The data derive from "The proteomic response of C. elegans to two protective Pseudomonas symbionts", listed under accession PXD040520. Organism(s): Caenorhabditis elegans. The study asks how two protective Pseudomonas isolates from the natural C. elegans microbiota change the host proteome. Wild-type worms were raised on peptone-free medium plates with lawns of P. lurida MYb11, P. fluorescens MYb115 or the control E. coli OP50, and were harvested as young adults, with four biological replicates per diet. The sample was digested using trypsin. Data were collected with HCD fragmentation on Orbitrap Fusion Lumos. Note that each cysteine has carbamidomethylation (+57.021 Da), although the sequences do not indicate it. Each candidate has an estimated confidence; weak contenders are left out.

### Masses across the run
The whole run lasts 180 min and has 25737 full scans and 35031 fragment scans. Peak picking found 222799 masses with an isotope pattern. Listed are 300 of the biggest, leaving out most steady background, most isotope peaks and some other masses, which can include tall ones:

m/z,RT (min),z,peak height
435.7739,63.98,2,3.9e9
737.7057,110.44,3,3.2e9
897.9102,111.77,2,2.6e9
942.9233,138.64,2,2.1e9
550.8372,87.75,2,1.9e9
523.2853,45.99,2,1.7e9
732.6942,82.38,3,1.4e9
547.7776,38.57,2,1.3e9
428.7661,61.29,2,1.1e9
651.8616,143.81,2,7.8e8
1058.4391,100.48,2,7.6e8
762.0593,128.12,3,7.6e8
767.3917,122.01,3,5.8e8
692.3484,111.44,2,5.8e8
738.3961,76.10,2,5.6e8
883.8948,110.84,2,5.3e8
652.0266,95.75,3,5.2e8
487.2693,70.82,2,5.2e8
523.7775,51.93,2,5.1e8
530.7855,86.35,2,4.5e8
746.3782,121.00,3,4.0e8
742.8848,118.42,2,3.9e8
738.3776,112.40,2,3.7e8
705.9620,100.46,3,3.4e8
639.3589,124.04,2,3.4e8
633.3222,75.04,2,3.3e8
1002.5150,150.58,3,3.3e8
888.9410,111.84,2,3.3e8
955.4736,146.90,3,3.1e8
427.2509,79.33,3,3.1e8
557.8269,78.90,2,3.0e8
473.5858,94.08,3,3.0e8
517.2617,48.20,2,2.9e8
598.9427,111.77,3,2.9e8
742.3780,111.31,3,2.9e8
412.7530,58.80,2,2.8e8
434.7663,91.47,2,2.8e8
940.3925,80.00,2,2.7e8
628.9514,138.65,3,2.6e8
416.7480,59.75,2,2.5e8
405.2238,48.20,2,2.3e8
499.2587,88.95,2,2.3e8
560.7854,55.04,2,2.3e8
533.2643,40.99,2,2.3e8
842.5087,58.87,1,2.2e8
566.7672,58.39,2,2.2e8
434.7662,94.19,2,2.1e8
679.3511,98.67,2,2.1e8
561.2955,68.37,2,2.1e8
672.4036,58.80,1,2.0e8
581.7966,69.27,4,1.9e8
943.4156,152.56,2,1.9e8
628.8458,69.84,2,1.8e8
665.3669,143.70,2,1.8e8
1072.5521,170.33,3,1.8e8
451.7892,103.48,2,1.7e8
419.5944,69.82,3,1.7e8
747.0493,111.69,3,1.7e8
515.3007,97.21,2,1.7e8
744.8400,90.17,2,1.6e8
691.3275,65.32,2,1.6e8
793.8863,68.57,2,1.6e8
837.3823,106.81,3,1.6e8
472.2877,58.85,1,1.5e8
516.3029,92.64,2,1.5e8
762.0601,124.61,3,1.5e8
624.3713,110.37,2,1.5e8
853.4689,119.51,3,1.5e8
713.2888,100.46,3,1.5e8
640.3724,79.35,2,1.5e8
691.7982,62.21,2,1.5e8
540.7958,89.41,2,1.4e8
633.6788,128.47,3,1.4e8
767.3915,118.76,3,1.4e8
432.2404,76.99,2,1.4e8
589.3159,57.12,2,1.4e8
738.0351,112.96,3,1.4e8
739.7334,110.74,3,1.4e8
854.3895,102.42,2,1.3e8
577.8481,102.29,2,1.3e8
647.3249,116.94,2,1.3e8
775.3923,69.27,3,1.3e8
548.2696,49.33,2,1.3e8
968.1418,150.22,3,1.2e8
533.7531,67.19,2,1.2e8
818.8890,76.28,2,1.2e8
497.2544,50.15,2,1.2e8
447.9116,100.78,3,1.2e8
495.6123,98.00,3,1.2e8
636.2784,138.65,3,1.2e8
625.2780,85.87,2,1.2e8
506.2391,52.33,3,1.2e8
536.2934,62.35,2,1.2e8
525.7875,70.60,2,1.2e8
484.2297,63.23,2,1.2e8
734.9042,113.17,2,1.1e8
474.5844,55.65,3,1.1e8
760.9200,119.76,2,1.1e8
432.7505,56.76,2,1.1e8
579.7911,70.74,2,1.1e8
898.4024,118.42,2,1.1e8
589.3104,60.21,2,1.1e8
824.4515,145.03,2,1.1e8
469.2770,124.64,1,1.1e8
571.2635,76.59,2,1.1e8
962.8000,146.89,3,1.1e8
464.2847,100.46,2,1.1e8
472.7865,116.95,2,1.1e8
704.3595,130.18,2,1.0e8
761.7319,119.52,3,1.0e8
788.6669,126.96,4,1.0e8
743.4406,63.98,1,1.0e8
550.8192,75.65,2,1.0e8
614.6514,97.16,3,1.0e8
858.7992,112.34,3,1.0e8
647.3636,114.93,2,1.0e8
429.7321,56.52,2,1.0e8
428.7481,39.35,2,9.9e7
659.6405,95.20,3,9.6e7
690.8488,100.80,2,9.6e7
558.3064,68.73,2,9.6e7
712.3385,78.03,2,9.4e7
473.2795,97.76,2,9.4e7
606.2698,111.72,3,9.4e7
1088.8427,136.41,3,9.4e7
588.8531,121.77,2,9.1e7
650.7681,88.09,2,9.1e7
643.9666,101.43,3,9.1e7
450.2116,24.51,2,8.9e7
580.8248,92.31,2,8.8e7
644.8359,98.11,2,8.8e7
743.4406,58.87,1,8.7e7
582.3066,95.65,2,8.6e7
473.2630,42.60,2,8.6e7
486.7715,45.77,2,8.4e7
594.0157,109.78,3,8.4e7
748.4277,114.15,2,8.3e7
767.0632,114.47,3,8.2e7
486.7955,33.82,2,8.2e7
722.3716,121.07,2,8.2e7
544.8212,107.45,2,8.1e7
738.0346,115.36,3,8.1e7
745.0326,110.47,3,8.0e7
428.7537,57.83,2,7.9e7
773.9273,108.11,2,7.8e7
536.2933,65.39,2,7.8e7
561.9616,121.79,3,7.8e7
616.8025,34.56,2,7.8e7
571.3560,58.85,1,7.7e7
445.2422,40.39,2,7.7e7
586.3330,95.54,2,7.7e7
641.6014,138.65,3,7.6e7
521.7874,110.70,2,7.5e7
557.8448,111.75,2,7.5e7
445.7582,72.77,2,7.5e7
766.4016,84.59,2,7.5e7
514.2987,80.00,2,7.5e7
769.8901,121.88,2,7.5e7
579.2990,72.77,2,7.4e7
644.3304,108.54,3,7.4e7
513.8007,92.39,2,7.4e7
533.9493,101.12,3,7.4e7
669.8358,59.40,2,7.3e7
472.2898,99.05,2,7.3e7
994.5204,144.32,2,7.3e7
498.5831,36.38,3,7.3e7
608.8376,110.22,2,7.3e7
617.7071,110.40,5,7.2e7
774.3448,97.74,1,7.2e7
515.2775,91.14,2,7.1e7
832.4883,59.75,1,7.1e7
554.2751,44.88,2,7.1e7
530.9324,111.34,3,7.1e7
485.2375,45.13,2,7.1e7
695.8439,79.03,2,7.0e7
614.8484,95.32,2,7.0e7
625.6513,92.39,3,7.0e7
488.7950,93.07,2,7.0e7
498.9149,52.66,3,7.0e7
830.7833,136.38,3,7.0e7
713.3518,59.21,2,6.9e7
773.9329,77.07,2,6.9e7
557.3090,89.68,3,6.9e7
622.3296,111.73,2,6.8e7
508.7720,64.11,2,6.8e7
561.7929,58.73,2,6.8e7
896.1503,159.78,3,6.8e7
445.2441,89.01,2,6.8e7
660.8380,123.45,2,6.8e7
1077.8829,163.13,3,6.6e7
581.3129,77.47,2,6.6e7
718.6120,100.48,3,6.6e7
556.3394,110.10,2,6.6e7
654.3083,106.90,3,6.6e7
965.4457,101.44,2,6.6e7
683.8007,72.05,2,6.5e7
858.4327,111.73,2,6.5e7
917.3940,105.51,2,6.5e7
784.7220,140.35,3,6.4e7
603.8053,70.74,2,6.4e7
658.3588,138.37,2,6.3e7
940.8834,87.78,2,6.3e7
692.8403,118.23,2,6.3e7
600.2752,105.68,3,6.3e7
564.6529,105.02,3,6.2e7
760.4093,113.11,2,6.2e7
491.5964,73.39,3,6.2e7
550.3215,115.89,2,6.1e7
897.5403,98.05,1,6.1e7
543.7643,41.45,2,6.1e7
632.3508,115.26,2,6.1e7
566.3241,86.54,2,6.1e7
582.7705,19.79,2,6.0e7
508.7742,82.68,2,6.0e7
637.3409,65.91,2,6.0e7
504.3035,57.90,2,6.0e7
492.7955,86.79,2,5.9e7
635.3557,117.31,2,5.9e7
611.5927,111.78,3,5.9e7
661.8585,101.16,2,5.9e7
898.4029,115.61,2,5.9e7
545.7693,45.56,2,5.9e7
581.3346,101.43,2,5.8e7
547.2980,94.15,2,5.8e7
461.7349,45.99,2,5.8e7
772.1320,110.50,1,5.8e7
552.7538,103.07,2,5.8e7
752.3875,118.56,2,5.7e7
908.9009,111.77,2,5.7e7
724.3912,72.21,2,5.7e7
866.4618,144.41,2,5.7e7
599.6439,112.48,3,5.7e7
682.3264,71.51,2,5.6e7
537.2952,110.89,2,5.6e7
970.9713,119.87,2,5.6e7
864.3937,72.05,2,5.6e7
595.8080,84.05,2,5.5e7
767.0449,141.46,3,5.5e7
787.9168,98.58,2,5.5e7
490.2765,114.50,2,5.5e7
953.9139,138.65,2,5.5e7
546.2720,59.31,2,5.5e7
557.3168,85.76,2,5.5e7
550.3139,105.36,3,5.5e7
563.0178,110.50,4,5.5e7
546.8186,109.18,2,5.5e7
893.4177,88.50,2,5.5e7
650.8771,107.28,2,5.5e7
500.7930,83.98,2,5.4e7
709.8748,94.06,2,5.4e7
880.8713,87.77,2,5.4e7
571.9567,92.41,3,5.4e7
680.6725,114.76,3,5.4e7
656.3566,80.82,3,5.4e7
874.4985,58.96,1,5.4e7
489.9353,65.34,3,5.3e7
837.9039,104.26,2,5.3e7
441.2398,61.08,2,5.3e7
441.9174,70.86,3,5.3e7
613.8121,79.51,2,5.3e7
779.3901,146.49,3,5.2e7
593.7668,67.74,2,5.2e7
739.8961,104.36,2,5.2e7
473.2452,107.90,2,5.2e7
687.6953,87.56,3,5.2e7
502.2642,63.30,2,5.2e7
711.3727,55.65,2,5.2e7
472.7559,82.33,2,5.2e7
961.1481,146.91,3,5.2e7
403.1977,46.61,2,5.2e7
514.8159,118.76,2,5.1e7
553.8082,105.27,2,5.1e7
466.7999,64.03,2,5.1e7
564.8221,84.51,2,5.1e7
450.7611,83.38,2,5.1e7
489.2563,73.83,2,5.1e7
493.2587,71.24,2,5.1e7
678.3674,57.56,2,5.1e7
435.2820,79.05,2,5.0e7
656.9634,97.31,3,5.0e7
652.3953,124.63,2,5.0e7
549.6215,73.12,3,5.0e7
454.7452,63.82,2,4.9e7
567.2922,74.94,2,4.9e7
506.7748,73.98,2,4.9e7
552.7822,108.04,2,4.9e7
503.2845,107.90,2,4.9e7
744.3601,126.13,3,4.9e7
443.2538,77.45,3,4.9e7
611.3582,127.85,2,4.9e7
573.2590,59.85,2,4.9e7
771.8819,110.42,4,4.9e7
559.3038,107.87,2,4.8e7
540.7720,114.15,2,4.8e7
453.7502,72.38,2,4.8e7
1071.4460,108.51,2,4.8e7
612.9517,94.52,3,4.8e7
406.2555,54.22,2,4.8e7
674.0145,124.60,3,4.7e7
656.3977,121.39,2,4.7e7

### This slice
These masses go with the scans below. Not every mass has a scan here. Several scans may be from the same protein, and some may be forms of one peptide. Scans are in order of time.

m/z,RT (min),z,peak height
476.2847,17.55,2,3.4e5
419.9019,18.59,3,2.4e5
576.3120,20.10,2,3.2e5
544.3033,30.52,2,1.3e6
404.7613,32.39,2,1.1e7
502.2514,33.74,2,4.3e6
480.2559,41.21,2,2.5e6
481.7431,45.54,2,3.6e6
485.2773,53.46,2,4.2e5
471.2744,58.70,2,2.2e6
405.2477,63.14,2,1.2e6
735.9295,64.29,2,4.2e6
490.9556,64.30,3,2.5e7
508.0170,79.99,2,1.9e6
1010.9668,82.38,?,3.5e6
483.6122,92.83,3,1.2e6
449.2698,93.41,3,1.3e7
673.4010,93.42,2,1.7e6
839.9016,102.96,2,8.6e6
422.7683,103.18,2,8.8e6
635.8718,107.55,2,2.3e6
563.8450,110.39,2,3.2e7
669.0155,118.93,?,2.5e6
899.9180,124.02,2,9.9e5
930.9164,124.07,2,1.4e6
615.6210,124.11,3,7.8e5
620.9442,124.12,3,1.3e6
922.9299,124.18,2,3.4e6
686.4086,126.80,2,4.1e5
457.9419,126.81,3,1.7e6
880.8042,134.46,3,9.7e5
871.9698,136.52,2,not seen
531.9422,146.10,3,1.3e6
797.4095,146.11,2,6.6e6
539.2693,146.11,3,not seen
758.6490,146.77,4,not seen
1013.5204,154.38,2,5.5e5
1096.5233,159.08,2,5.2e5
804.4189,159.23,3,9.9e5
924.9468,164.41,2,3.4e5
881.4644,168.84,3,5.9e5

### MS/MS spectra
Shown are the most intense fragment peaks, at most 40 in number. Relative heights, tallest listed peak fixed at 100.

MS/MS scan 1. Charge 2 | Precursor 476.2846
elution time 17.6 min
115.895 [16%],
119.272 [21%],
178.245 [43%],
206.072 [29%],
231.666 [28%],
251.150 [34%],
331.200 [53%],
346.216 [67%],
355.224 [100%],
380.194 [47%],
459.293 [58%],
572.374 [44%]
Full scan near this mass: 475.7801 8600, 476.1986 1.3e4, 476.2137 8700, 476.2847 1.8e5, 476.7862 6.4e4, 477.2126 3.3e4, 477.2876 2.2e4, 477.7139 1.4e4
What each peak is:
331.200: y3
459.293: y4
572.374: y5
355.224: y6++
380.194: b3
346.216: y6-H2O++
251.150: int. HI
Best hit: IEHIKPSK [99%]

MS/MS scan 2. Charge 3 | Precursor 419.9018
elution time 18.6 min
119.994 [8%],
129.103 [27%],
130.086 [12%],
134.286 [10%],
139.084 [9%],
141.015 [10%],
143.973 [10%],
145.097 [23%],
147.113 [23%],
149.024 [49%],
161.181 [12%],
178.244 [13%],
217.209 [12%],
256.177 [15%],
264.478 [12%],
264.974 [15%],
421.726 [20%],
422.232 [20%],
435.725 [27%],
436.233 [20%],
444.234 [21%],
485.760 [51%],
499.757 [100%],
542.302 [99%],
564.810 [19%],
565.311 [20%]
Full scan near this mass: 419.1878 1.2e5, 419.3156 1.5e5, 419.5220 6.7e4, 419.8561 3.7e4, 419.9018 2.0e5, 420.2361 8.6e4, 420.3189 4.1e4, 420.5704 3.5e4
What each peak is:
565.311: y10++
129.103: b2++
485.760: b9++
542.302: b10++
435.725: y8-NH3++
Best hit: KKNQGEVGEIR [60%]

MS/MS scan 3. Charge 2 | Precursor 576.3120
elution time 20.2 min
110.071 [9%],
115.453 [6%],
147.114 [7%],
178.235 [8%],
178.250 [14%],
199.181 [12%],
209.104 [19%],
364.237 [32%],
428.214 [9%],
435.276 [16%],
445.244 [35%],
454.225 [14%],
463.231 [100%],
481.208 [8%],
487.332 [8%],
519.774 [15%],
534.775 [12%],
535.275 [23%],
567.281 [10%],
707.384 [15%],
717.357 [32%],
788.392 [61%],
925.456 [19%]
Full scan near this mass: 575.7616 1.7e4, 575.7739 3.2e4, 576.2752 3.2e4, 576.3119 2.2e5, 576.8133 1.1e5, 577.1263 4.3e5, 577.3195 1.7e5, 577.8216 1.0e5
What each peak is:
147.114: y1
445.244: y4
717.357: y7
788.392: y8
925.456: y9
463.231: y9++
519.774: y10++
364.237: b3
435.276: b4
707.384: b7
428.214: y4-NH3
454.225: y9-H2O++
199.181: a2
209.104: int. HA
110.071: imm H
Best hit: ILHASGQPNSK [99%]

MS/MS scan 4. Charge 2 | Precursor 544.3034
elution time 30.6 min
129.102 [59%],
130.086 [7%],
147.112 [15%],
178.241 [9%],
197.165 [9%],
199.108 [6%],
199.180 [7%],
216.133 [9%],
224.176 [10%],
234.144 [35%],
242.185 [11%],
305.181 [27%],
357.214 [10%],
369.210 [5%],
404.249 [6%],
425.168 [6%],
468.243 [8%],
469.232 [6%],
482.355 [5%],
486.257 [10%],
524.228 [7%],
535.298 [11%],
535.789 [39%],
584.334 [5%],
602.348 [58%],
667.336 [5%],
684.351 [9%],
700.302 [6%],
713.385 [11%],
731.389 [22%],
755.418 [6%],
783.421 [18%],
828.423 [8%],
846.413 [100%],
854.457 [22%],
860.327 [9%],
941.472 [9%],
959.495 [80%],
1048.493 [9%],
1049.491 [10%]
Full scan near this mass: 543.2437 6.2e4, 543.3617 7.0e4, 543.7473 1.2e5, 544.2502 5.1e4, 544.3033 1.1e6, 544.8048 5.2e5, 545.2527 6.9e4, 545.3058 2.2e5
What each peak is:
147.112: y1
234.144: y2
305.181: y3
404.249: y4
602.348: y6
731.389: y7
846.413: y8
959.495: y9
242.185: b2
357.214: b3
486.257: b4
684.351: b6
783.421: b7
854.457: b8
129.102: y1-H2O
130.086: y1-NH3
216.133: y2-H2O
584.334: y6-H2O
713.385: y7-H2O
224.176: b2-H2O
468.243: b4-H2O
469.232: b4-NH3
535.298: precursor-H2O++
535.789: precursor-NH3++
199.108: int. PT
369.210: int. PTVA
Best hit: KLDEPTVASK [99%]

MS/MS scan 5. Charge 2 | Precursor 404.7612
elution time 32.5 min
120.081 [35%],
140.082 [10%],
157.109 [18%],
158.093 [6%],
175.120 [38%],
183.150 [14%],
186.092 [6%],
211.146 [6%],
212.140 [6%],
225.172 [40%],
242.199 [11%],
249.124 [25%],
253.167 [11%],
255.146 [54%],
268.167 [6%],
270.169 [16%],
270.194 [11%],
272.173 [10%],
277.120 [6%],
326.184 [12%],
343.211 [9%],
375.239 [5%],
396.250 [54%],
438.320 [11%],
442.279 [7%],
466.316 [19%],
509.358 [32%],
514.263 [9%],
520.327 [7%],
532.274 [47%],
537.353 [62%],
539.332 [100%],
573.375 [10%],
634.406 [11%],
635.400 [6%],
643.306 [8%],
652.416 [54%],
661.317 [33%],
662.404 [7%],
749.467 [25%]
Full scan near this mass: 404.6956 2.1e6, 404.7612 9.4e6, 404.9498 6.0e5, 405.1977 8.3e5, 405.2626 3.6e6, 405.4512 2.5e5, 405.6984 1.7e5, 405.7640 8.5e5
What each peak is:
175.120: y1
272.173: y2
343.211: y3
442.279: y4
539.332: y5
270.169: y5++
652.416: y6
270.194: b2
466.316: b4
537.353: b5
634.406: b6
157.109: y1-H2O
158.093: y1-NH3
255.146: y2-NH3
326.184: y3-NH3
253.167: b2-NH3
520.327: b5-NH3
242.199: a2
438.320: a4
509.358: a5
396.250: precursor-NH3++
183.150: int. LP-CO
211.146: int. LP
268.167: int. PVA
Best hit: RLPVAPR [99%]

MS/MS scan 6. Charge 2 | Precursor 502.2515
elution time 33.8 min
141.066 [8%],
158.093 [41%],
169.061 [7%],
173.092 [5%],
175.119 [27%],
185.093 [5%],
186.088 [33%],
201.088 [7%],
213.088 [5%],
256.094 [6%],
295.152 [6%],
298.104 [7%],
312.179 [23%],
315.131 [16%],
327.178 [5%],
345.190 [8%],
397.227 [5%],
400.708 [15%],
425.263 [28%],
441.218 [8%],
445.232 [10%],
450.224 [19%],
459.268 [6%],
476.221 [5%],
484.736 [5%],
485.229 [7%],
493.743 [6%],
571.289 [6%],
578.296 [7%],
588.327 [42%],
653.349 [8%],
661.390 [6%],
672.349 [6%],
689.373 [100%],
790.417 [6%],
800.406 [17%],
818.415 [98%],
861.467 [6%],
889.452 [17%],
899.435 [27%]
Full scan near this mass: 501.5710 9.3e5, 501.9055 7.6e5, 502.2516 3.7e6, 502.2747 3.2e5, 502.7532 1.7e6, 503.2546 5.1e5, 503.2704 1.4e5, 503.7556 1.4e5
What each peak is:
175.119: y1
312.179: y2
425.263: y3
588.327: y4
689.373: y5
345.190: y5++
818.415: y6
889.452: y7
445.232: y7++
186.088: b2
315.131: b3
295.152: y2-NH3
672.349: y5-NH3
800.406: y6-H2O
400.708: y6-H2O++
169.061: b2-NH3
298.104: b3-NH3
158.093: a2
493.743: precursor-NH3++
173.092: int. AE-CO
201.088: int. AE
Best hit: NAETYLHR [99%]

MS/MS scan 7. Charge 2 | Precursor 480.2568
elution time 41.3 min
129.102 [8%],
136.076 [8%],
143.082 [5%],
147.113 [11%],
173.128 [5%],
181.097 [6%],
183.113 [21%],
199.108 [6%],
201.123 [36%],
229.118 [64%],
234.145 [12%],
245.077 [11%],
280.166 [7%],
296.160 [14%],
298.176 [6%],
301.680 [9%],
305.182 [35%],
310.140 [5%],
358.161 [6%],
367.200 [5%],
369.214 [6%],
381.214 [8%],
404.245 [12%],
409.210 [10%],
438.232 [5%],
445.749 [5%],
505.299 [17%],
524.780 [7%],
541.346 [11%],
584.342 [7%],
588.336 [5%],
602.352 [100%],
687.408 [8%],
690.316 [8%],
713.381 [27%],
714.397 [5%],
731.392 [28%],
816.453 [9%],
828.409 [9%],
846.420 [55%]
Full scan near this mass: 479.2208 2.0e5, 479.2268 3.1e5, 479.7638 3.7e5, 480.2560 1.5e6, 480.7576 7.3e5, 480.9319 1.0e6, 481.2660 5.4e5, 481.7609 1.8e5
Against scan 4, this peptide measures about 128.09 Da lighter. Shared peaks include scan 4's y1, y2, y3, y6, y7 and y8. Moved by the same mass: that scan's b3 to 229.118 (b2 here), b4 to 358.161 (b3 here).
What each peak is:
147.113: y1
234.145: y2
305.182: y3
505.299: y5
602.352: y6
301.680: y6++
731.392: y7
846.420: y8
229.118: b2
358.161: b3
129.102: y1-H2O
584.342: y6-H2O
713.381: y7-H2O
828.409: y8-H2O
201.123: a2
181.097: int. PT-H2O
199.108: int. PT
245.077: int. DE
280.166: int. PTV-H2O
298.176: int. PTV
369.214: int. PTVA
Best hit: LDEPTVASK [99%]

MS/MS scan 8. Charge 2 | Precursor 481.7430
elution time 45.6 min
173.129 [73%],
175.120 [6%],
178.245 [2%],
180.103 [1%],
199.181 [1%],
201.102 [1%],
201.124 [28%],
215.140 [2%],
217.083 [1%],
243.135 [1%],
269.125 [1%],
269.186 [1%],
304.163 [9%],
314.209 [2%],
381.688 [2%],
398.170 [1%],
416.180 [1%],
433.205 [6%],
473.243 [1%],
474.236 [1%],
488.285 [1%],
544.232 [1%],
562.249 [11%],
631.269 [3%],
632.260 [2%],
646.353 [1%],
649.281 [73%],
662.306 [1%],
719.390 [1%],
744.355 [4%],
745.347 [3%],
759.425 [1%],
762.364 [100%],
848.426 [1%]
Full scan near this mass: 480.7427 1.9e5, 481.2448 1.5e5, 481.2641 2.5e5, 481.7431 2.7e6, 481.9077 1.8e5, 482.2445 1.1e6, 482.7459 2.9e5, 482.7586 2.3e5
What each peak is:
175.120: y1
304.163: y2
433.205: y3
562.249: y4
649.281: y5
762.364: y6
381.688: y6++
201.124: b2
314.209: b3
416.180: y3-NH3
631.269: y5-H2O
632.260: y5-NH3
744.355: y6-H2O
173.129: a2
217.083: int. SE
Best hit: SIISEEER [99%]

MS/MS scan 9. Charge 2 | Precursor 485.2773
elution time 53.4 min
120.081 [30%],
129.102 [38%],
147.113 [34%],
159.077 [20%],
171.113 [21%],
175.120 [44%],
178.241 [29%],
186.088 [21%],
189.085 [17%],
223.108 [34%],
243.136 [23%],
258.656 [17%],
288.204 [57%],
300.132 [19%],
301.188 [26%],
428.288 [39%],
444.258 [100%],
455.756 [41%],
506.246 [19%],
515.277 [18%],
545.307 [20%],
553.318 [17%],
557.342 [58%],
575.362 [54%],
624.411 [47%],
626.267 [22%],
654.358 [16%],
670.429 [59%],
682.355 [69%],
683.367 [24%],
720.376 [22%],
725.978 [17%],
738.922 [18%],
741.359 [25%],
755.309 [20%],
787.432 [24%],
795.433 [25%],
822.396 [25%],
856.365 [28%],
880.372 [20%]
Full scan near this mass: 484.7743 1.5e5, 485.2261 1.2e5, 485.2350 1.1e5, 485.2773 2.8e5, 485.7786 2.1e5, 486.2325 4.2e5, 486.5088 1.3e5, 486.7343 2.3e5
What each peak is:
175.120: y1
288.204: y2
545.307: y4
787.432: y6
682.355: b5
795.433: b6
654.358: a5
Best hit: (+26.02)-RIEQELR [65%]
Further peaks fit a co-eluting peptide: GGGQIIPTAR [z=2] - b4 300.132, y4 444.258, y5 557.342, y6 670.429

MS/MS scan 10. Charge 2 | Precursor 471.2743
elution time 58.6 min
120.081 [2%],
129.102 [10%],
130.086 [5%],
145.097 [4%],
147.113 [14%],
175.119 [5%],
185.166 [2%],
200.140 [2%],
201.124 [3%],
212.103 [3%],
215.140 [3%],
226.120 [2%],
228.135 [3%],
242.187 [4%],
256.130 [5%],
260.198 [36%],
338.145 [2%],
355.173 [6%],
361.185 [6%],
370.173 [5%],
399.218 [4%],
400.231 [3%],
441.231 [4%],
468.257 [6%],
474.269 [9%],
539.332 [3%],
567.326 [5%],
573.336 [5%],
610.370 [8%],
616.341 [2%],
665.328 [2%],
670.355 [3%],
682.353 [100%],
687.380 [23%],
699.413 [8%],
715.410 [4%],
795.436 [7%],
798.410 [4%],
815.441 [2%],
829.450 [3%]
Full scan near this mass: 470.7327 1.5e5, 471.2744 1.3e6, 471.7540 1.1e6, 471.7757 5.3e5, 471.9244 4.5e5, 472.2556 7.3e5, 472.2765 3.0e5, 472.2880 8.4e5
What each peak is:
147.113: y1
260.198: y2
355.173: b3
468.257: b4
567.326: b5
682.353: b6
795.436: b7
129.102: y1-H2O
130.086: y1-NH3
242.187: y2-H2O
338.145: b3-NH3
226.120: b4-NH3++
665.328: b6-NH3
539.332: a5
Best hit: (+26.02)-RGDLVDIK [80%]

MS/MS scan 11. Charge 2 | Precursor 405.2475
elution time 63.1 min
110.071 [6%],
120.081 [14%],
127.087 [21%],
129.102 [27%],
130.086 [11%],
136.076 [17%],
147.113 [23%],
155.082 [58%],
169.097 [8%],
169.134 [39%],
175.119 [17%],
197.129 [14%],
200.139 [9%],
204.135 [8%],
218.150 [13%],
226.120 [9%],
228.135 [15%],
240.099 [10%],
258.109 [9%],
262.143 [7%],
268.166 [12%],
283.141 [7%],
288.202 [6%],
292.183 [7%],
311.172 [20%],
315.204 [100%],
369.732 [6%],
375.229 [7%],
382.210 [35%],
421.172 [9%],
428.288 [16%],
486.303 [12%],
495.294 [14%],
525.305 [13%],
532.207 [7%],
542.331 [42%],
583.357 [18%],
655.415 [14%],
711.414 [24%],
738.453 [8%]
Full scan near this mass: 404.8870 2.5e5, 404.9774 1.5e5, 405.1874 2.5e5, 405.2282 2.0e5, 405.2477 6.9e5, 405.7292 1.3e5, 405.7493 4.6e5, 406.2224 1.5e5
What each peak is: nothing assigned
Best hit: none found

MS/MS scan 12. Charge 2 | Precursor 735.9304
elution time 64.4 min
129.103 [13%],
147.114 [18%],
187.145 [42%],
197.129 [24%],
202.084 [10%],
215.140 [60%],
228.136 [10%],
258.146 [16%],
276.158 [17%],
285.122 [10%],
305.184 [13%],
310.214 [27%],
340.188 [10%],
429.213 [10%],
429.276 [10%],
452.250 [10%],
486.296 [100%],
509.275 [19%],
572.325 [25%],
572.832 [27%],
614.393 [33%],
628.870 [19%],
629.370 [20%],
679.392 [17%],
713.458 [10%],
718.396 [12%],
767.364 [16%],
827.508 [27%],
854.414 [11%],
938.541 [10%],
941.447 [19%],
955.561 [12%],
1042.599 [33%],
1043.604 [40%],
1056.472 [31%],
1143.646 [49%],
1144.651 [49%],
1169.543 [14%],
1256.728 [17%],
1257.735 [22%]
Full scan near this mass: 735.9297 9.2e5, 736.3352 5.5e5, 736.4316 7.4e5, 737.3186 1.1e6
What each peak is:
147.114: y1
276.158: y2
486.296: y4
614.393: y5
713.458: y6
827.508: y7
955.561: y8
1042.599: y9
1143.646: y10
572.325: y10++
1256.728: y11
628.870: y11++
679.392: y12++
215.140: b2
429.276: b4
129.103: y1-H2O
258.146: y2-H2O
938.541: y8-NH3
197.129: b2-H2O
310.214: b3-H2O
187.145: a2
340.188: int. PLE
429.213: int. SQNV
629.370: y11++ M+1
1043.604: y9 M+1
1144.651: y10 M+1
1257.735: y11 M+1
Best hit: LTLTSQNVKPLEK [99%]

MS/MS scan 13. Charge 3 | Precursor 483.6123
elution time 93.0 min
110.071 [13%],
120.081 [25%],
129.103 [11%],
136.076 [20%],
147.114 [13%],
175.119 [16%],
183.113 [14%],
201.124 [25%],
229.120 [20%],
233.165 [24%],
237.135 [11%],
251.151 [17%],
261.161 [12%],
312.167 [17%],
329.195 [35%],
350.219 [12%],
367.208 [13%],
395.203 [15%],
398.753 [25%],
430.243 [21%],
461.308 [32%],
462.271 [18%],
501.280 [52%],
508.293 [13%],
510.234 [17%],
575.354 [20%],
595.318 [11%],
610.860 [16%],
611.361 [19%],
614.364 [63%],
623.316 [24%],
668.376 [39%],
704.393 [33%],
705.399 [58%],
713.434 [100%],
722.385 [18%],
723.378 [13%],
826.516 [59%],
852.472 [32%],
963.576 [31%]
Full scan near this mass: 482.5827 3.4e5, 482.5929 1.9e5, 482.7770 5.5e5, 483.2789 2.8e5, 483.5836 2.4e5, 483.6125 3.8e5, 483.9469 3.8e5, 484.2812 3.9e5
What each peak is:
175.119: y1
329.195: y3
430.243: y4
501.280: y5
614.364: y6
713.434: y7
826.516: y8
963.576: y9
610.860: y12++
668.376: y13++
229.120: b2
623.316: b6
201.124: a2
595.318: a6
237.135: int. VH
251.151: int. HL
350.219: int. VHL
395.203: int. GTVH
110.071: imm H
611.361: y12++ M+1
Best hit: LN(+0.98)GTVHLVIATPGR [99%]

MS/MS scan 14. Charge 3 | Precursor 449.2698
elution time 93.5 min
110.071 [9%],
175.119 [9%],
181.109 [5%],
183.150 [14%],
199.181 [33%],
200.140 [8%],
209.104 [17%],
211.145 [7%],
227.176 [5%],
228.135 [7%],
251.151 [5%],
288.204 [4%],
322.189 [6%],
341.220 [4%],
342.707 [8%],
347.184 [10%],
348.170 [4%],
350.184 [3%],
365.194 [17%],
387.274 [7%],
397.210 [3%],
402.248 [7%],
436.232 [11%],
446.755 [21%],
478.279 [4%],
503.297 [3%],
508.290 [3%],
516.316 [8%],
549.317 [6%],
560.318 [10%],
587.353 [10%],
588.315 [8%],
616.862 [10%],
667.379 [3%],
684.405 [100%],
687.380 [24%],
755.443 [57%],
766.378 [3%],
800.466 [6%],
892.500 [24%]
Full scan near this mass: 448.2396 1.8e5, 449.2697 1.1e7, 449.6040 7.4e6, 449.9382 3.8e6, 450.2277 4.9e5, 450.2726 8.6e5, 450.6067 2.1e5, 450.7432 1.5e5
What each peak is:
175.119: y1
288.204: y2
387.274: y3
516.316: y4
587.353: y5
684.405: y6
342.707: y6++
755.443: y7
892.500: y8
446.755: y8++
503.297: y9++
560.318: y10++
616.862: y11++
227.176: b2
341.220: b3
667.379: y6-NH3
199.181: a2
181.109: int. HA-CO
200.140: int. IN-CO
209.104: int. HA
228.135: int. IN
251.151: int. LH
322.189: int. LHA
365.194: int. NLH
397.210: int. PAEV
436.232: int. NLHA
478.279: int. INLH
110.071: imm H
Best hit: LINLHAPAEVLR [99%]

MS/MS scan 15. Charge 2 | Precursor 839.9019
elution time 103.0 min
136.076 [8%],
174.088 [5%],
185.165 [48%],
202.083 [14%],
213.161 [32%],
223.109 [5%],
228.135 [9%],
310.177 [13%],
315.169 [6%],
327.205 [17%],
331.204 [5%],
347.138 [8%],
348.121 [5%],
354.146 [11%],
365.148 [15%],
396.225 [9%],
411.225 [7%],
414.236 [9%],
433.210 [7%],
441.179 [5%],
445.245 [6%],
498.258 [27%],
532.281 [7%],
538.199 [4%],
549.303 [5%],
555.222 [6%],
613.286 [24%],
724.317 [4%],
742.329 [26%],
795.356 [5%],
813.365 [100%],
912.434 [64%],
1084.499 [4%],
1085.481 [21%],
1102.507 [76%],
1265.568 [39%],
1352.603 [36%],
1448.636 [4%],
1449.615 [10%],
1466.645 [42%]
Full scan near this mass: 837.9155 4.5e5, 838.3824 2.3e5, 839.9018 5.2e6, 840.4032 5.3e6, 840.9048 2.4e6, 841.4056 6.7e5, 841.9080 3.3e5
What each peak is: nothing assigned
Best hit: not identified

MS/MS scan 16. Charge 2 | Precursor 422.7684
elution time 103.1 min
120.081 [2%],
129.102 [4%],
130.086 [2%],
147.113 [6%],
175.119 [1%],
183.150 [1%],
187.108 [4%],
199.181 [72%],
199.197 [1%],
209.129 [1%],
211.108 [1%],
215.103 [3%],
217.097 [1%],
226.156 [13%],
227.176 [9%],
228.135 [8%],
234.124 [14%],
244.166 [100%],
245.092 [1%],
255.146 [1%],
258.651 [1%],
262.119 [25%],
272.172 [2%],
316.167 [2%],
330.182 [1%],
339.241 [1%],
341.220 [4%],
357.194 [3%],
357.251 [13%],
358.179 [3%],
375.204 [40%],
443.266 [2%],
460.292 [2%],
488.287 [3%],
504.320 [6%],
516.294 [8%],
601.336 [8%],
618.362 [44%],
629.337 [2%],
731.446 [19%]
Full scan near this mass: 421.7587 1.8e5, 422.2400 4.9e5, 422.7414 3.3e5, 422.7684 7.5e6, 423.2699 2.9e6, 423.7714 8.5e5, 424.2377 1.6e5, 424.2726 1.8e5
What each peak is:
147.113: y1
244.166: y2
357.251: y3
504.320: y4
618.362: y5
731.446: y6
227.176: b2
341.220: b3
488.287: b4
129.102: y1-H2O
130.086: y1-NH3
226.156: y2-H2O
339.241: y3-H2O
601.336: y5-NH3
199.181: a2
460.292: a4
228.135: int. IN
234.124: int. NF-CO
262.119: int. NF
375.204: int. INF
120.081: imm F
Best hit: LINFLPK [99%]

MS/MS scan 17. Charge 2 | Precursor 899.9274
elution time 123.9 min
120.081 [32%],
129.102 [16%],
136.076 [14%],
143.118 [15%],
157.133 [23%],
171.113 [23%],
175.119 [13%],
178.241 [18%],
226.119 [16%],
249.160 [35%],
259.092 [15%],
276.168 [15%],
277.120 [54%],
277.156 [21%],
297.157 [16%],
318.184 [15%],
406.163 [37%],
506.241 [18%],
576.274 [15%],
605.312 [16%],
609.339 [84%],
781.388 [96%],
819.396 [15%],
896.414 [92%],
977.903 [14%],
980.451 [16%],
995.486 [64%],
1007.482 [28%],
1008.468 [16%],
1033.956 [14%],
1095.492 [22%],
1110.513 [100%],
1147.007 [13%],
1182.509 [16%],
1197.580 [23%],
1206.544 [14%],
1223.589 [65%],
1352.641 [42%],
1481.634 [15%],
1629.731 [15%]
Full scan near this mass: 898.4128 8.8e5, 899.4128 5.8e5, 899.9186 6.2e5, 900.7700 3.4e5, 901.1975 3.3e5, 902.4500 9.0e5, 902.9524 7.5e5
What each peak is:
175.119: y1
276.168: y2
609.339: y5
781.388: y7
896.414: y8
995.486: y9
1110.513: y10
1223.589: y11
1352.641: y12
171.113: b2
318.184: b3
576.274: b5
143.118: a2
249.160: int. YI-CO
259.092: int. EE
277.120: int. FE
277.156: int. YI
406.163: int. FEE
120.081: imm F
136.076: imm Y
Best hit: AVFEELDVDGDGYITR [99%]

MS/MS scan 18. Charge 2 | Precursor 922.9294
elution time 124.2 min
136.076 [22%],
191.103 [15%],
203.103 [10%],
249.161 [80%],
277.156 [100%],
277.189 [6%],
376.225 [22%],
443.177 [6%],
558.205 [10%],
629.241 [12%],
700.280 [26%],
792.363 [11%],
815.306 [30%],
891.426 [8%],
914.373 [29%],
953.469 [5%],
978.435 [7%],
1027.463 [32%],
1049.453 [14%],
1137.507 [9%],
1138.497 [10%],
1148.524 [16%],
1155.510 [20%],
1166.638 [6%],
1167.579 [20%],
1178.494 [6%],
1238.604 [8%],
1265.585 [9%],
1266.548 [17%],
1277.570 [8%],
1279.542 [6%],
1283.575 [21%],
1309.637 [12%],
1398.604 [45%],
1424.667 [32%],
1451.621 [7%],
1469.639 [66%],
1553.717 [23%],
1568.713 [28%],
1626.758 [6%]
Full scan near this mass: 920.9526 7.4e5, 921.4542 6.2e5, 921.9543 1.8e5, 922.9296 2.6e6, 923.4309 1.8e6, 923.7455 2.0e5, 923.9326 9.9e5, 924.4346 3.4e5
What each peak is:
191.103: y2
443.177: y4
558.205: y5
629.241: y6
700.280: y7
815.306: y8
914.373: y9
1027.463: y10
1155.510: y11
1283.575: y12
1398.604: y13
1469.639: y14
1568.713: y15
277.156: b2
376.225: b3
1553.717: b14
1137.507: y11-H2O
1138.497: y11-NH3
1266.548: y12-NH3
1451.621: y14-H2O
249.161: a2
203.103: int. TT
136.076: imm Y
Best hit: LYVADQQLVDAADETTA with a sodium ion in place of a proton (+21.982 Da); the site is not settled [90%]

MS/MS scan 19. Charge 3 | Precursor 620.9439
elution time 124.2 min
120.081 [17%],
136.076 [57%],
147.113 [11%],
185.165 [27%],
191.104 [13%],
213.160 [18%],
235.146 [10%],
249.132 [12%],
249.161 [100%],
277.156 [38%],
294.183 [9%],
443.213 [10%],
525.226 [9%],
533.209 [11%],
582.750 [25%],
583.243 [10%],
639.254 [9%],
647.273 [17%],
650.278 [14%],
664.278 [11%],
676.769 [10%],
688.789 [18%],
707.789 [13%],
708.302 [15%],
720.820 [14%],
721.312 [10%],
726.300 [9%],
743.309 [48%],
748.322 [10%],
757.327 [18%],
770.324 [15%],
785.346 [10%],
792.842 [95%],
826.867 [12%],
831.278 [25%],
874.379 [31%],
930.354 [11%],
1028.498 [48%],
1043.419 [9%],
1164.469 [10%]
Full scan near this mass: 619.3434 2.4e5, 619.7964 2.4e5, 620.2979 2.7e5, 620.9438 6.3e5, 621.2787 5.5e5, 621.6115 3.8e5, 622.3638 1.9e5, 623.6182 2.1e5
What each peak is:
191.104: y2
831.278: y8
930.354: y9
1043.419: y10
277.156: b2
249.161: a2
136.076: imm Y
Best hit: LYVADQQLVDAADETTA with a calcium ion in place of two protons (+37.947 Da); the site is not settled [40%]

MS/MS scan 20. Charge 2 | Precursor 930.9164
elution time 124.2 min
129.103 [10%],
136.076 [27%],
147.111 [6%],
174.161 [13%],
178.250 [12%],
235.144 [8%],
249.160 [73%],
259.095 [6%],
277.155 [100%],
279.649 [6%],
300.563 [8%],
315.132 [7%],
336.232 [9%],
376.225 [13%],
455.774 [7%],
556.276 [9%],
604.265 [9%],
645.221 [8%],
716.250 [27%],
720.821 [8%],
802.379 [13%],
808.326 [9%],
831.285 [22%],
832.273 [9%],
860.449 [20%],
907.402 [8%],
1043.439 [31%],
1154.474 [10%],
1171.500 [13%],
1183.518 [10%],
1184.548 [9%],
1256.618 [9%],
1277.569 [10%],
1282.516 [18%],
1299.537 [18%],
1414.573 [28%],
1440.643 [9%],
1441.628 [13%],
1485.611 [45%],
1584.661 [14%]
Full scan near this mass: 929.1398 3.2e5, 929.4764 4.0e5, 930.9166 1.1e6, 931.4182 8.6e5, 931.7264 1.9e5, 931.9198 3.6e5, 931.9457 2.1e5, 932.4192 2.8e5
Compared with scan 18, the neutral mass is about 15.97 Da heavier. Recurring here: that scan's b2 and b3. Shifted by that mass: that scan's y6 to 645.221, y7 to 716.250, y8 to 831.285, y10 to 1043.439, y11 to 1171.500.
What each peak is:
645.221: y6
716.250: y7
831.285: y8
1043.439: y10
1171.500: y11
1299.537: y12
1414.573: y13
1485.611: y14
1584.661: y15
277.155: b2
376.225: b3
1440.643: b13
1154.474: y11-NH3
1282.516: y12-NH3
249.160: a2
315.132: int. ADQ
136.076: imm Y
Best hit: LYVADQQLVDAADETTA with a potassium ion in place of a proton (+37.956 Da); the site is not settled [90%]

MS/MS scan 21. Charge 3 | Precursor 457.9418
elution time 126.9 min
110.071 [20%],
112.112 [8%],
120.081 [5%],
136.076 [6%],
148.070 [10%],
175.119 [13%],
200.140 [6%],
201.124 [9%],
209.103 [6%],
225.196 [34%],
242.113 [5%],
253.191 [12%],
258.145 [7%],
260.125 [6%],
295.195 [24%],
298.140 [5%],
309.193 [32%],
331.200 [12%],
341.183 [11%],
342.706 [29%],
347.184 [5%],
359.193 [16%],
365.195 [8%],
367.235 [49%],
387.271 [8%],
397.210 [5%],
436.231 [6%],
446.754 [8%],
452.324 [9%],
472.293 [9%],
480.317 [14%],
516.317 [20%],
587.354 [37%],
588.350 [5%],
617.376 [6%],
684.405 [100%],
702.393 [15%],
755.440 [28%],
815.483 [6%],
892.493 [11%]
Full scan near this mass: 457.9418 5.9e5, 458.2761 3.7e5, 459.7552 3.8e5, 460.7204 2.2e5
Compared with scan 14, this peptide measures about 26.02 Da heavier. Recurring here: that scan's y3, y4, y5, y6, y6++, y7, y8 and y8++. Shifted by that mass: scan 14's b2 to 253.191, b3 to 367.235.
What each peak is:
175.119: y1
387.271: y3
516.317: y4
587.354: y5
684.405: y6
342.706: y6++
755.440: y7
892.493: y8
446.754: y8++
253.191: b2
367.235: b3
480.317: b4
617.376: b5
309.193: b5++
112.112: a1
225.196: a2
452.324: a4
209.103: int. HA
298.140: int. PAE
365.195: int. NLH
397.210: int. PAEV
436.231: int. NLHA
110.071: imm H
Best hit: (+26.02)-LINLHAPAEVLR [90%]

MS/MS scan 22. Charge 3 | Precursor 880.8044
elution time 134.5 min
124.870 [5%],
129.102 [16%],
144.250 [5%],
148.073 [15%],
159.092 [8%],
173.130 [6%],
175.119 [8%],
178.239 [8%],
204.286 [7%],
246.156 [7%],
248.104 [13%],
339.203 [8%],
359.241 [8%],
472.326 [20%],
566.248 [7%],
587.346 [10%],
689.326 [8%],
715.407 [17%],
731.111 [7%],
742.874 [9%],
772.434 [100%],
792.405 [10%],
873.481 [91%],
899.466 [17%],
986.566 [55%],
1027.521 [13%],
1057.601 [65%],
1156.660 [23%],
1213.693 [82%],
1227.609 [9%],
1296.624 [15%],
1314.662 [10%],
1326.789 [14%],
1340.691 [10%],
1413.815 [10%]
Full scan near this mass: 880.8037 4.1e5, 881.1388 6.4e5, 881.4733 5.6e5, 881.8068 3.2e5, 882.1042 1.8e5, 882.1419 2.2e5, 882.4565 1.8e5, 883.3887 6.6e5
What each peak is:
175.119: y1
246.156: y2
359.241: y3
472.326: y4
587.346: y5
715.407: y6
772.434: y7
873.481: y8
986.566: y9
1057.601: y10
1156.660: y11
1213.693: y12
1326.789: y13
1413.815: y14
248.104: b2
689.326: b6
899.466: b8
1027.521: b9
1227.609: b11
742.874: b14++
792.405: b15++
1296.624: b12-H2O
339.203: int. PIQ
159.092: imm W
Best hit: GW(+3.99)EKPSPIQEASIGVALTGQDILAR [90%]

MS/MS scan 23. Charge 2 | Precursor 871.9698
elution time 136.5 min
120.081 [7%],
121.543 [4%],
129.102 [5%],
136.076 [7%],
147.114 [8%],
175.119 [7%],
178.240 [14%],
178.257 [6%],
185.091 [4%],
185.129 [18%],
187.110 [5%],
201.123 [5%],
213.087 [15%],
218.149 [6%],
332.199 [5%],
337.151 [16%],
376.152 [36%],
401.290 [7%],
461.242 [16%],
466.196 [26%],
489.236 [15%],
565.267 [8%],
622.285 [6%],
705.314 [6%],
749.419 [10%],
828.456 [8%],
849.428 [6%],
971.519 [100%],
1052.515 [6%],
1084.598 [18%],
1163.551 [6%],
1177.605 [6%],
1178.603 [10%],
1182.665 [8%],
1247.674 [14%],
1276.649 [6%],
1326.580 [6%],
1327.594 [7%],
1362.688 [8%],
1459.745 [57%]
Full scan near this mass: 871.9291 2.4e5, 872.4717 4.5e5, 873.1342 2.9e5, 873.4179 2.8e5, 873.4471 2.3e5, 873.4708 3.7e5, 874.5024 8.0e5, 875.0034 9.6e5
What each peak is:
175.119: y1
401.290: y3
971.519: y8
1084.598: y9
1247.674: y10
1362.688: y11
1459.745: y12
185.129: b2
185.091: int. PD-CO
213.087: int. PD
376.152: int. PDY
489.236: int. PDYL
136.076: imm Y
Best hit: LAVPDYLPTEQDILR [99%]

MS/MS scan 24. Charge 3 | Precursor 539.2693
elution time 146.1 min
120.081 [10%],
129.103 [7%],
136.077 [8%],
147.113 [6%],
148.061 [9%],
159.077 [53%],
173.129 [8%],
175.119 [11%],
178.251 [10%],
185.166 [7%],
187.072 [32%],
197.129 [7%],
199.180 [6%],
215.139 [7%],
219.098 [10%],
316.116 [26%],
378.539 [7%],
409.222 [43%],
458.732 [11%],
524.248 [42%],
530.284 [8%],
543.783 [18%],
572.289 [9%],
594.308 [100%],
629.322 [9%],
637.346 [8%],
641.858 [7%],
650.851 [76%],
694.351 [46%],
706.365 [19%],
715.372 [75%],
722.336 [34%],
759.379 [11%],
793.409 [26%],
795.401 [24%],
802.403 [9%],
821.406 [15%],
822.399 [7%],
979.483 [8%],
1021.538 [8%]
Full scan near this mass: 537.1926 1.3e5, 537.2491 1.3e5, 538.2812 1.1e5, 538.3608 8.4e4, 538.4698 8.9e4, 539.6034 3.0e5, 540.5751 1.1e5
What each peak is: nothing assigned
Best hit: not identified

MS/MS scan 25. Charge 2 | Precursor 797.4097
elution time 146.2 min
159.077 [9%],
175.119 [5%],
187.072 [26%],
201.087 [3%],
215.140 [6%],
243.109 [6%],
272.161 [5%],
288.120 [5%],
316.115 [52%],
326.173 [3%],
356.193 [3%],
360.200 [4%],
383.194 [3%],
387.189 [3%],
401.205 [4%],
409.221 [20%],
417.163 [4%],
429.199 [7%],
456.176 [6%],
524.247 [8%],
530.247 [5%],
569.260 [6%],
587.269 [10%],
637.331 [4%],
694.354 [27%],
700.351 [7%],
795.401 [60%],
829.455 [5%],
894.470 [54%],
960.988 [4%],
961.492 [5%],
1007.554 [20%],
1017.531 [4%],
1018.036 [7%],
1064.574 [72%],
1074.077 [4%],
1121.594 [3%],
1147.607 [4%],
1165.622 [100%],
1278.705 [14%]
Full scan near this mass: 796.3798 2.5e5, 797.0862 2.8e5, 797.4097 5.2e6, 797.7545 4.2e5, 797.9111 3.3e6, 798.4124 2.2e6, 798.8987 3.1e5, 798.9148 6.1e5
What each peak is:
175.119: y1
409.221: y3
524.247: y4
637.331: y5
694.354: y6
795.401: y7
894.470: y8
1007.554: y9
1064.574: y10
1165.622: y11
1278.705: y12
187.072: b2
316.115: b3
429.199: b4
530.247: b5
587.269: b6
700.351: b7
1147.607: y11-H2O
569.260: b6-H2O
159.077: a2
288.120: a3
401.205: a4
201.087: int. AE
215.140: int. IT
272.161: int. ITG
387.189: int. TGLD
Best hit: DAEITGLVTGLDSFR [99%]

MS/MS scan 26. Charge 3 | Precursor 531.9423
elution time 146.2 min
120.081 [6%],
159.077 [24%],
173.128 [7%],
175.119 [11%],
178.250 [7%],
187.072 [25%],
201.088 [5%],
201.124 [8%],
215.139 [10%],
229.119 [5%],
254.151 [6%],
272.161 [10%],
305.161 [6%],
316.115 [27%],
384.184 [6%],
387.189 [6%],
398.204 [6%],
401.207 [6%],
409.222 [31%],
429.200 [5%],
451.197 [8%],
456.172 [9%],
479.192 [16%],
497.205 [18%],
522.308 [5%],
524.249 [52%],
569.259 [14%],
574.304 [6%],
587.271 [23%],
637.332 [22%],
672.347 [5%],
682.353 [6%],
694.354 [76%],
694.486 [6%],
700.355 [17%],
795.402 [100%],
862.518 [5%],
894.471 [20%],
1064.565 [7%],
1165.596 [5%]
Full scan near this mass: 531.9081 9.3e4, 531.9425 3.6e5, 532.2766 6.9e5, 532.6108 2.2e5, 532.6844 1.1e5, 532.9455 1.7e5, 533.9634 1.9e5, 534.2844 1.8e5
The same neutral mass as scan 25, at another charge and at about the same time. Recurring here: scan 25's b7, y1, y3, y4, y5, y6, y7 and y8.
What each peak is:
175.119: y1
409.222: y3
524.249: y4
637.332: y5
694.354: y6
795.402: y7
398.204: y7++
894.471: y8
187.072: b2
316.115: b3
429.200: b4
587.271: b6
700.355: b7
305.161: y2-NH3
569.259: b6-H2O
159.077: a2
401.207: a4
173.128: int. VT-CO
201.088: int. AE
201.124: int. VT
215.139: int. IT
229.119: int. LD
254.151: int. ITG-H2O
272.161: int. ITG
387.189: int. TGLD
120.081: imm F
Best hit: DAEITGLVTGLDSFR [99%]

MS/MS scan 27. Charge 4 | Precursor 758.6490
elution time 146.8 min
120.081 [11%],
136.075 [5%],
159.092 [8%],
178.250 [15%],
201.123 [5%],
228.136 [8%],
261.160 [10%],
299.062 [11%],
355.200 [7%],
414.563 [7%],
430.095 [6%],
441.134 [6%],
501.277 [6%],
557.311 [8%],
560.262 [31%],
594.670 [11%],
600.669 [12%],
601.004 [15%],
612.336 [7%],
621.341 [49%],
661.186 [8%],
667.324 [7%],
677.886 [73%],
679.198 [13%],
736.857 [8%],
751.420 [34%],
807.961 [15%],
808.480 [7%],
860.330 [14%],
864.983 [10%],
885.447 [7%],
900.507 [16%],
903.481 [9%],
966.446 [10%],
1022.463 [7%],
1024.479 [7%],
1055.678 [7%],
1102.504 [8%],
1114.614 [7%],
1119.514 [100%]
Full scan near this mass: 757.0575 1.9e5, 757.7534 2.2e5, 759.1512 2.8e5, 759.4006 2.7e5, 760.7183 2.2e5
What each peak is:
1022.463: y9
1119.514: y10
560.262: y10++
903.481: b8
557.311: b10++
621.341: b11++
414.563: b11+++
677.886: b12++
751.420: b13++
501.277: b13+++
807.961: b14++
864.983: b15++
900.507: b16++
600.669: b16+++
612.336: b11-H2O++
228.136: int. IN
261.160: int. LF
120.081: imm F
601.004: b16+++ M+1
Best hit: EHGVRPINPLQLFINALPGTCNNTDLK [90%]

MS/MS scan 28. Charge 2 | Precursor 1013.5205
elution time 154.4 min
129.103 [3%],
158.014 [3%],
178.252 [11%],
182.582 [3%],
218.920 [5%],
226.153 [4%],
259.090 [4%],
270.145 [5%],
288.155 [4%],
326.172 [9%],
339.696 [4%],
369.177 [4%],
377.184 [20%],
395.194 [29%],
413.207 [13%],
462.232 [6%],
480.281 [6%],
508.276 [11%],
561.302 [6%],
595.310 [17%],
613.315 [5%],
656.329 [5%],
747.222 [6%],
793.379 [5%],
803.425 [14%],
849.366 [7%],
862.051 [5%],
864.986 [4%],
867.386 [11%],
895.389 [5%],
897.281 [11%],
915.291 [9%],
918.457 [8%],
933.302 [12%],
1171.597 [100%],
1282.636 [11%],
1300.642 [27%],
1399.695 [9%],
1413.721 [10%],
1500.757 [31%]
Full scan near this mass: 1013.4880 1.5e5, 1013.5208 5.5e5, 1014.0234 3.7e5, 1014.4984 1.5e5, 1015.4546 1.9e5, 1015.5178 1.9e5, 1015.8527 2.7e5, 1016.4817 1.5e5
What each peak is:
462.232: y4
561.302: y5
803.425: y7
918.457: y8
1171.597: y11
1300.642: y12
1413.721: y13
1500.757: y14
326.172: b3
413.207: b4
613.315: b6
1282.636: y12-H2O
395.194: b4-H2O
508.276: b5-H2O
595.310: b6-H2O
270.145: int. SIS-H2O
288.155: int. SIS
369.177: int. PGVD
Best hit: (-17.03)-QITSISIEPGVDIEVTRAD [99%]

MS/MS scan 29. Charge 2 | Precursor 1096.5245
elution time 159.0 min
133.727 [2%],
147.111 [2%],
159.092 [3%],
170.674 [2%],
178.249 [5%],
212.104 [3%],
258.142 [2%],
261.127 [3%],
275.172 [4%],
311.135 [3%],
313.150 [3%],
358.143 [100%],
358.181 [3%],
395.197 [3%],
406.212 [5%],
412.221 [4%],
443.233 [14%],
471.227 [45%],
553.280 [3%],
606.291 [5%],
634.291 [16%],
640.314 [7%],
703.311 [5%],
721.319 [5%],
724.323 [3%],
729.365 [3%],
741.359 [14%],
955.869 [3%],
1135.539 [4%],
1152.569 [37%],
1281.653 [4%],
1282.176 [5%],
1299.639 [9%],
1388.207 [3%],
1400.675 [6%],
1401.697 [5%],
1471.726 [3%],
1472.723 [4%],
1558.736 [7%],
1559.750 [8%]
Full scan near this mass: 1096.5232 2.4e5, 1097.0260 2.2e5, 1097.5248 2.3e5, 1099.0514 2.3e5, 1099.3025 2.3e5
What each peak is:
147.111: y1
275.172: y2
406.212: y3
553.280: y4
640.314: y5
741.359: y6
1152.569: y10
1299.639: y11
1400.675: y12
1471.726: y13
358.143: b3
471.227: b4
634.291: b5
721.319: b6
258.142: y2-NH3
1135.539: y10-NH3
703.311: b6-H2O
443.233: a4
606.291: a5
212.104: int. PN
261.127: int. M(+15.99)L
313.150: int. PNT
412.221: int. PNTV
1472.723: y13 M+1
Best hit: (-17.03)-QVM(+15.99)LYSATFPNTVTSFMQK [99%]

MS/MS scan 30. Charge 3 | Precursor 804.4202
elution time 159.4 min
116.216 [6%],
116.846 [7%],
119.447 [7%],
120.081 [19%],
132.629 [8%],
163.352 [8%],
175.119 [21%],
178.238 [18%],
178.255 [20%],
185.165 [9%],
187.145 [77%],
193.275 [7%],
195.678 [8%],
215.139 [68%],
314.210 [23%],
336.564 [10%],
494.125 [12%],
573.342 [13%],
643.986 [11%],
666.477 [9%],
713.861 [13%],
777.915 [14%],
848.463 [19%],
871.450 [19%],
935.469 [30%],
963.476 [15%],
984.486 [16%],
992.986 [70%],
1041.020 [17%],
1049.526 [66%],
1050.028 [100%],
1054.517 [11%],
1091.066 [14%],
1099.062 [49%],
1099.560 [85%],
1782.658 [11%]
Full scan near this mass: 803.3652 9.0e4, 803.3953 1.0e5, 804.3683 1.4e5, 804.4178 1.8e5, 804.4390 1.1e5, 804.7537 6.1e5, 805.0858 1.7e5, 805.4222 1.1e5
What each peak is:
175.119: y1
573.342: y5
848.463: y7
713.861: y12++
777.915: y13++
935.469: y16++
992.986: y17++
1049.526: y18++
1099.062: y19++
215.139: b2
314.210: b3
1041.020: y18-NH3++
187.145: a2
120.081: imm F
1050.028: y18++ M+1
1099.560: y19++ M+1
Best hit: TLVLDEADKLLSQDFQGILDR, carrying a sodium ion in place of a proton (+21.982 Da) at an undetermined site [40%]

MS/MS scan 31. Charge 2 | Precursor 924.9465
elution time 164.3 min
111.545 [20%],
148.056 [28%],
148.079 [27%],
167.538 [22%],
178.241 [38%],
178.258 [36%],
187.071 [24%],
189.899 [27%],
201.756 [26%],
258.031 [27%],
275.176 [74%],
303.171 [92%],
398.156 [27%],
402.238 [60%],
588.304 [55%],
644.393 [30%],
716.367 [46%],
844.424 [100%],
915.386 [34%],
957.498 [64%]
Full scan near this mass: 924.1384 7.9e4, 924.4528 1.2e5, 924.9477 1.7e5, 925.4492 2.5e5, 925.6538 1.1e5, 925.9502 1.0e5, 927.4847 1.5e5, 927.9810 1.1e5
What each peak is:
303.171: b2
402.238: b3
588.304: b5
716.367: b6
844.424: b7
957.498: b8
275.176: a2
187.071: int. AD
Best hit: (+26.02)-LYVADQQLVDAADETTA [40%]

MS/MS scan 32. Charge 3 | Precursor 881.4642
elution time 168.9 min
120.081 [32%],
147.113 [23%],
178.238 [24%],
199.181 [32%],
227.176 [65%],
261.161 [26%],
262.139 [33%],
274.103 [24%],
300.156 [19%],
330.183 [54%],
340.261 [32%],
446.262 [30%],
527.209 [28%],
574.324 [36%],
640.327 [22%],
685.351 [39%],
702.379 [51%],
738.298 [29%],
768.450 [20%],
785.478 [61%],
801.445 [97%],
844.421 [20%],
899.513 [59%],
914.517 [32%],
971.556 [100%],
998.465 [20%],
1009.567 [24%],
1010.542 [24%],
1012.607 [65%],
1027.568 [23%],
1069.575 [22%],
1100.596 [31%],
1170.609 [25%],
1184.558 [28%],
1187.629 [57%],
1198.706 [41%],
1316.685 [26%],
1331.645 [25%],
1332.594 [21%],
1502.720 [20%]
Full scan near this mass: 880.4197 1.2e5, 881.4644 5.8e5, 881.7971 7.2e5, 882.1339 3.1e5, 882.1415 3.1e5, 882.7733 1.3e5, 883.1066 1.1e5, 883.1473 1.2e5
What each peak is:
147.113: y1
262.139: y2
446.262: y4
574.324: y5
702.379: y6
801.445: y7
914.517: y8
971.556: y9
1100.596: y10
1187.629: y11
1316.685: y12
1502.720: y14
227.176: b2
340.261: b3
768.450: b7
1027.568: b10
685.351: y6-NH3
1170.609: y11-NH3
1009.567: b10-H2O
199.181: a2
274.103: int. SEG
300.156: int. ALD
Best hit: ILLLDEATSALDAESEGIVQQALDK [99%]

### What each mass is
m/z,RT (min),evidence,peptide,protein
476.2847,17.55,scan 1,IEHIKPSK,rpl-21
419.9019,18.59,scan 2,KKNQGEVGEIR (uncertain),"cal-5, if the peptide is right"
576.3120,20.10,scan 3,ILHASGQPNSK,nucl-1
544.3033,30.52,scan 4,KLDEPTVASK,nucl-1
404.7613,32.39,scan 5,RLPVAPR,rpl-21
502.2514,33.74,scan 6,NAETYLHR,cgh-1
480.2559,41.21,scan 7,LDEPTVASK,nucl-1
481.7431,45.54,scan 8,SIISEEER,nucl-1
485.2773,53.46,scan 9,(+26.02)-RIEQELR (uncertain),"cgh-1, if the peptide is right"
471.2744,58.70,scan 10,(+26.02)-RGDLVDIK (uncertain),"rpl-21, if the peptide is right"
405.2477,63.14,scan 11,unknown,-
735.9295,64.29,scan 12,LTLTSQNVKPLEK,rps-20
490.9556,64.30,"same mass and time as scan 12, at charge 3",LTLTSQNVKPLEK,rps-20
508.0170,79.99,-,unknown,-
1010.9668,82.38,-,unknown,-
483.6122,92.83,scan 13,LN(+0.98)GTVHLVIATPGR,cgh-1
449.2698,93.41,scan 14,LINLHAPAEVLR,rps-20
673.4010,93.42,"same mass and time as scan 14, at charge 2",LINLHAPAEVLR,rps-20
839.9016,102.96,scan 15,unknown,-
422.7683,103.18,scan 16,LINFLPK,cgh-1
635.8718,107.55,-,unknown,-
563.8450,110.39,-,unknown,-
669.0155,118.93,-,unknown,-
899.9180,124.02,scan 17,AVFEELDVDGDGYITR,cal-5
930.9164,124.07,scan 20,"LYVADQQLVDAADETTA plus a potassium ion in place of a proton (+37.956 Da), site not determined",cgh-1
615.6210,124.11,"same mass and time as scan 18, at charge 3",LYVADQQLVDAADETTA with a sodium ion in place of a proton (+21.982 Da) (unlocalised),cgh-1
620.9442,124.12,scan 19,LYVADQQLVDAADETTA with a calcium ion in place of two protons (+37.947 Da) (unlocalised) (only a guess),"cgh-1, if the peptide is right"
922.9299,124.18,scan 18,LYVADQQLVDAADETTA with a sodium ion in place of a proton (+21.982 Da) (unlocalised),cgh-1
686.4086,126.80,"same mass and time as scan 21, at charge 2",(+26.02)-LINLHAPAEVLR,rps-20
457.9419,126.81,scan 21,(+26.02)-LINLHAPAEVLR,rps-20
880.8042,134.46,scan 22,GW(+3.99)EKPSPIQEASIGVALTGQDILAR,cgh-1
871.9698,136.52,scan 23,LAVPDYLPTEQDILR,egl-30
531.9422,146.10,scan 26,DAEITGLVTGLDSFR,nucl-1
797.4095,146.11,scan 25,DAEITGLVTGLDSFR,nucl-1
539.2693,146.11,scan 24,unknown,-
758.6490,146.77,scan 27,EHGVRPINPLQLFINALPGTCNNTDLK,nucl-1
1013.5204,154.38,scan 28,(-17.03)-QITSISIEPGVDIEVTRAD,rps-20
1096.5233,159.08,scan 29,(-17.03)-QVM(+15.99)LYSATFPNTVTSFMQK,cgh-1
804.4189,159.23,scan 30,TLVLDEADKLLSQDFQGILDR + a sodium ion in place of a proton (+21.982 Da) (site open) (only a guess),"cgh-1, if the peptide is right"
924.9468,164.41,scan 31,(+26.02)-LYVADQQLVDAADETTA (only a guess),"cgh-1, if the peptide is right"
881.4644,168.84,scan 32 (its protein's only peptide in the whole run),ILLLDEATSALDAESEGIVQQALDK,pgp-1 (rests on one peptide)

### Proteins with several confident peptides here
- Scans 1 and 5: 2 peptides of Large ribosomal subunit protein eL21 (rpl-21, P34334). These scans cover residues 93-100 and 131-137 of its 161 residues. Scan 10 may belong here too.
- Scans 3, 4, 7, 8, 25, 26 and 27: 6 peptides of Nucleolin homolog 1 (nucl-1, O45181). These scans cover residues 521-530, 538-545, 566-580, 629-655 and 666-676 of its 798 residues.
- Scans 6, 13, 16, 18, 20, 22 and 29: 6 peptides of ATP-dependent RNA helicase cgh-1 (cgh-1, Q95YF3). These scans cover residues 62-86, 158-171, 209-215, 218-236, 360-367 and 414-430 of its 430 residues. Scans 9, 19, 30 and 31 may belong here too.
- Scans 12, 14, 21 and 28: 3 peptides of Small ribosomal subunit protein uS10 (rps-20, Q8WQA8). These scans cover residues 21-33 and 87-117 of its 117 residues.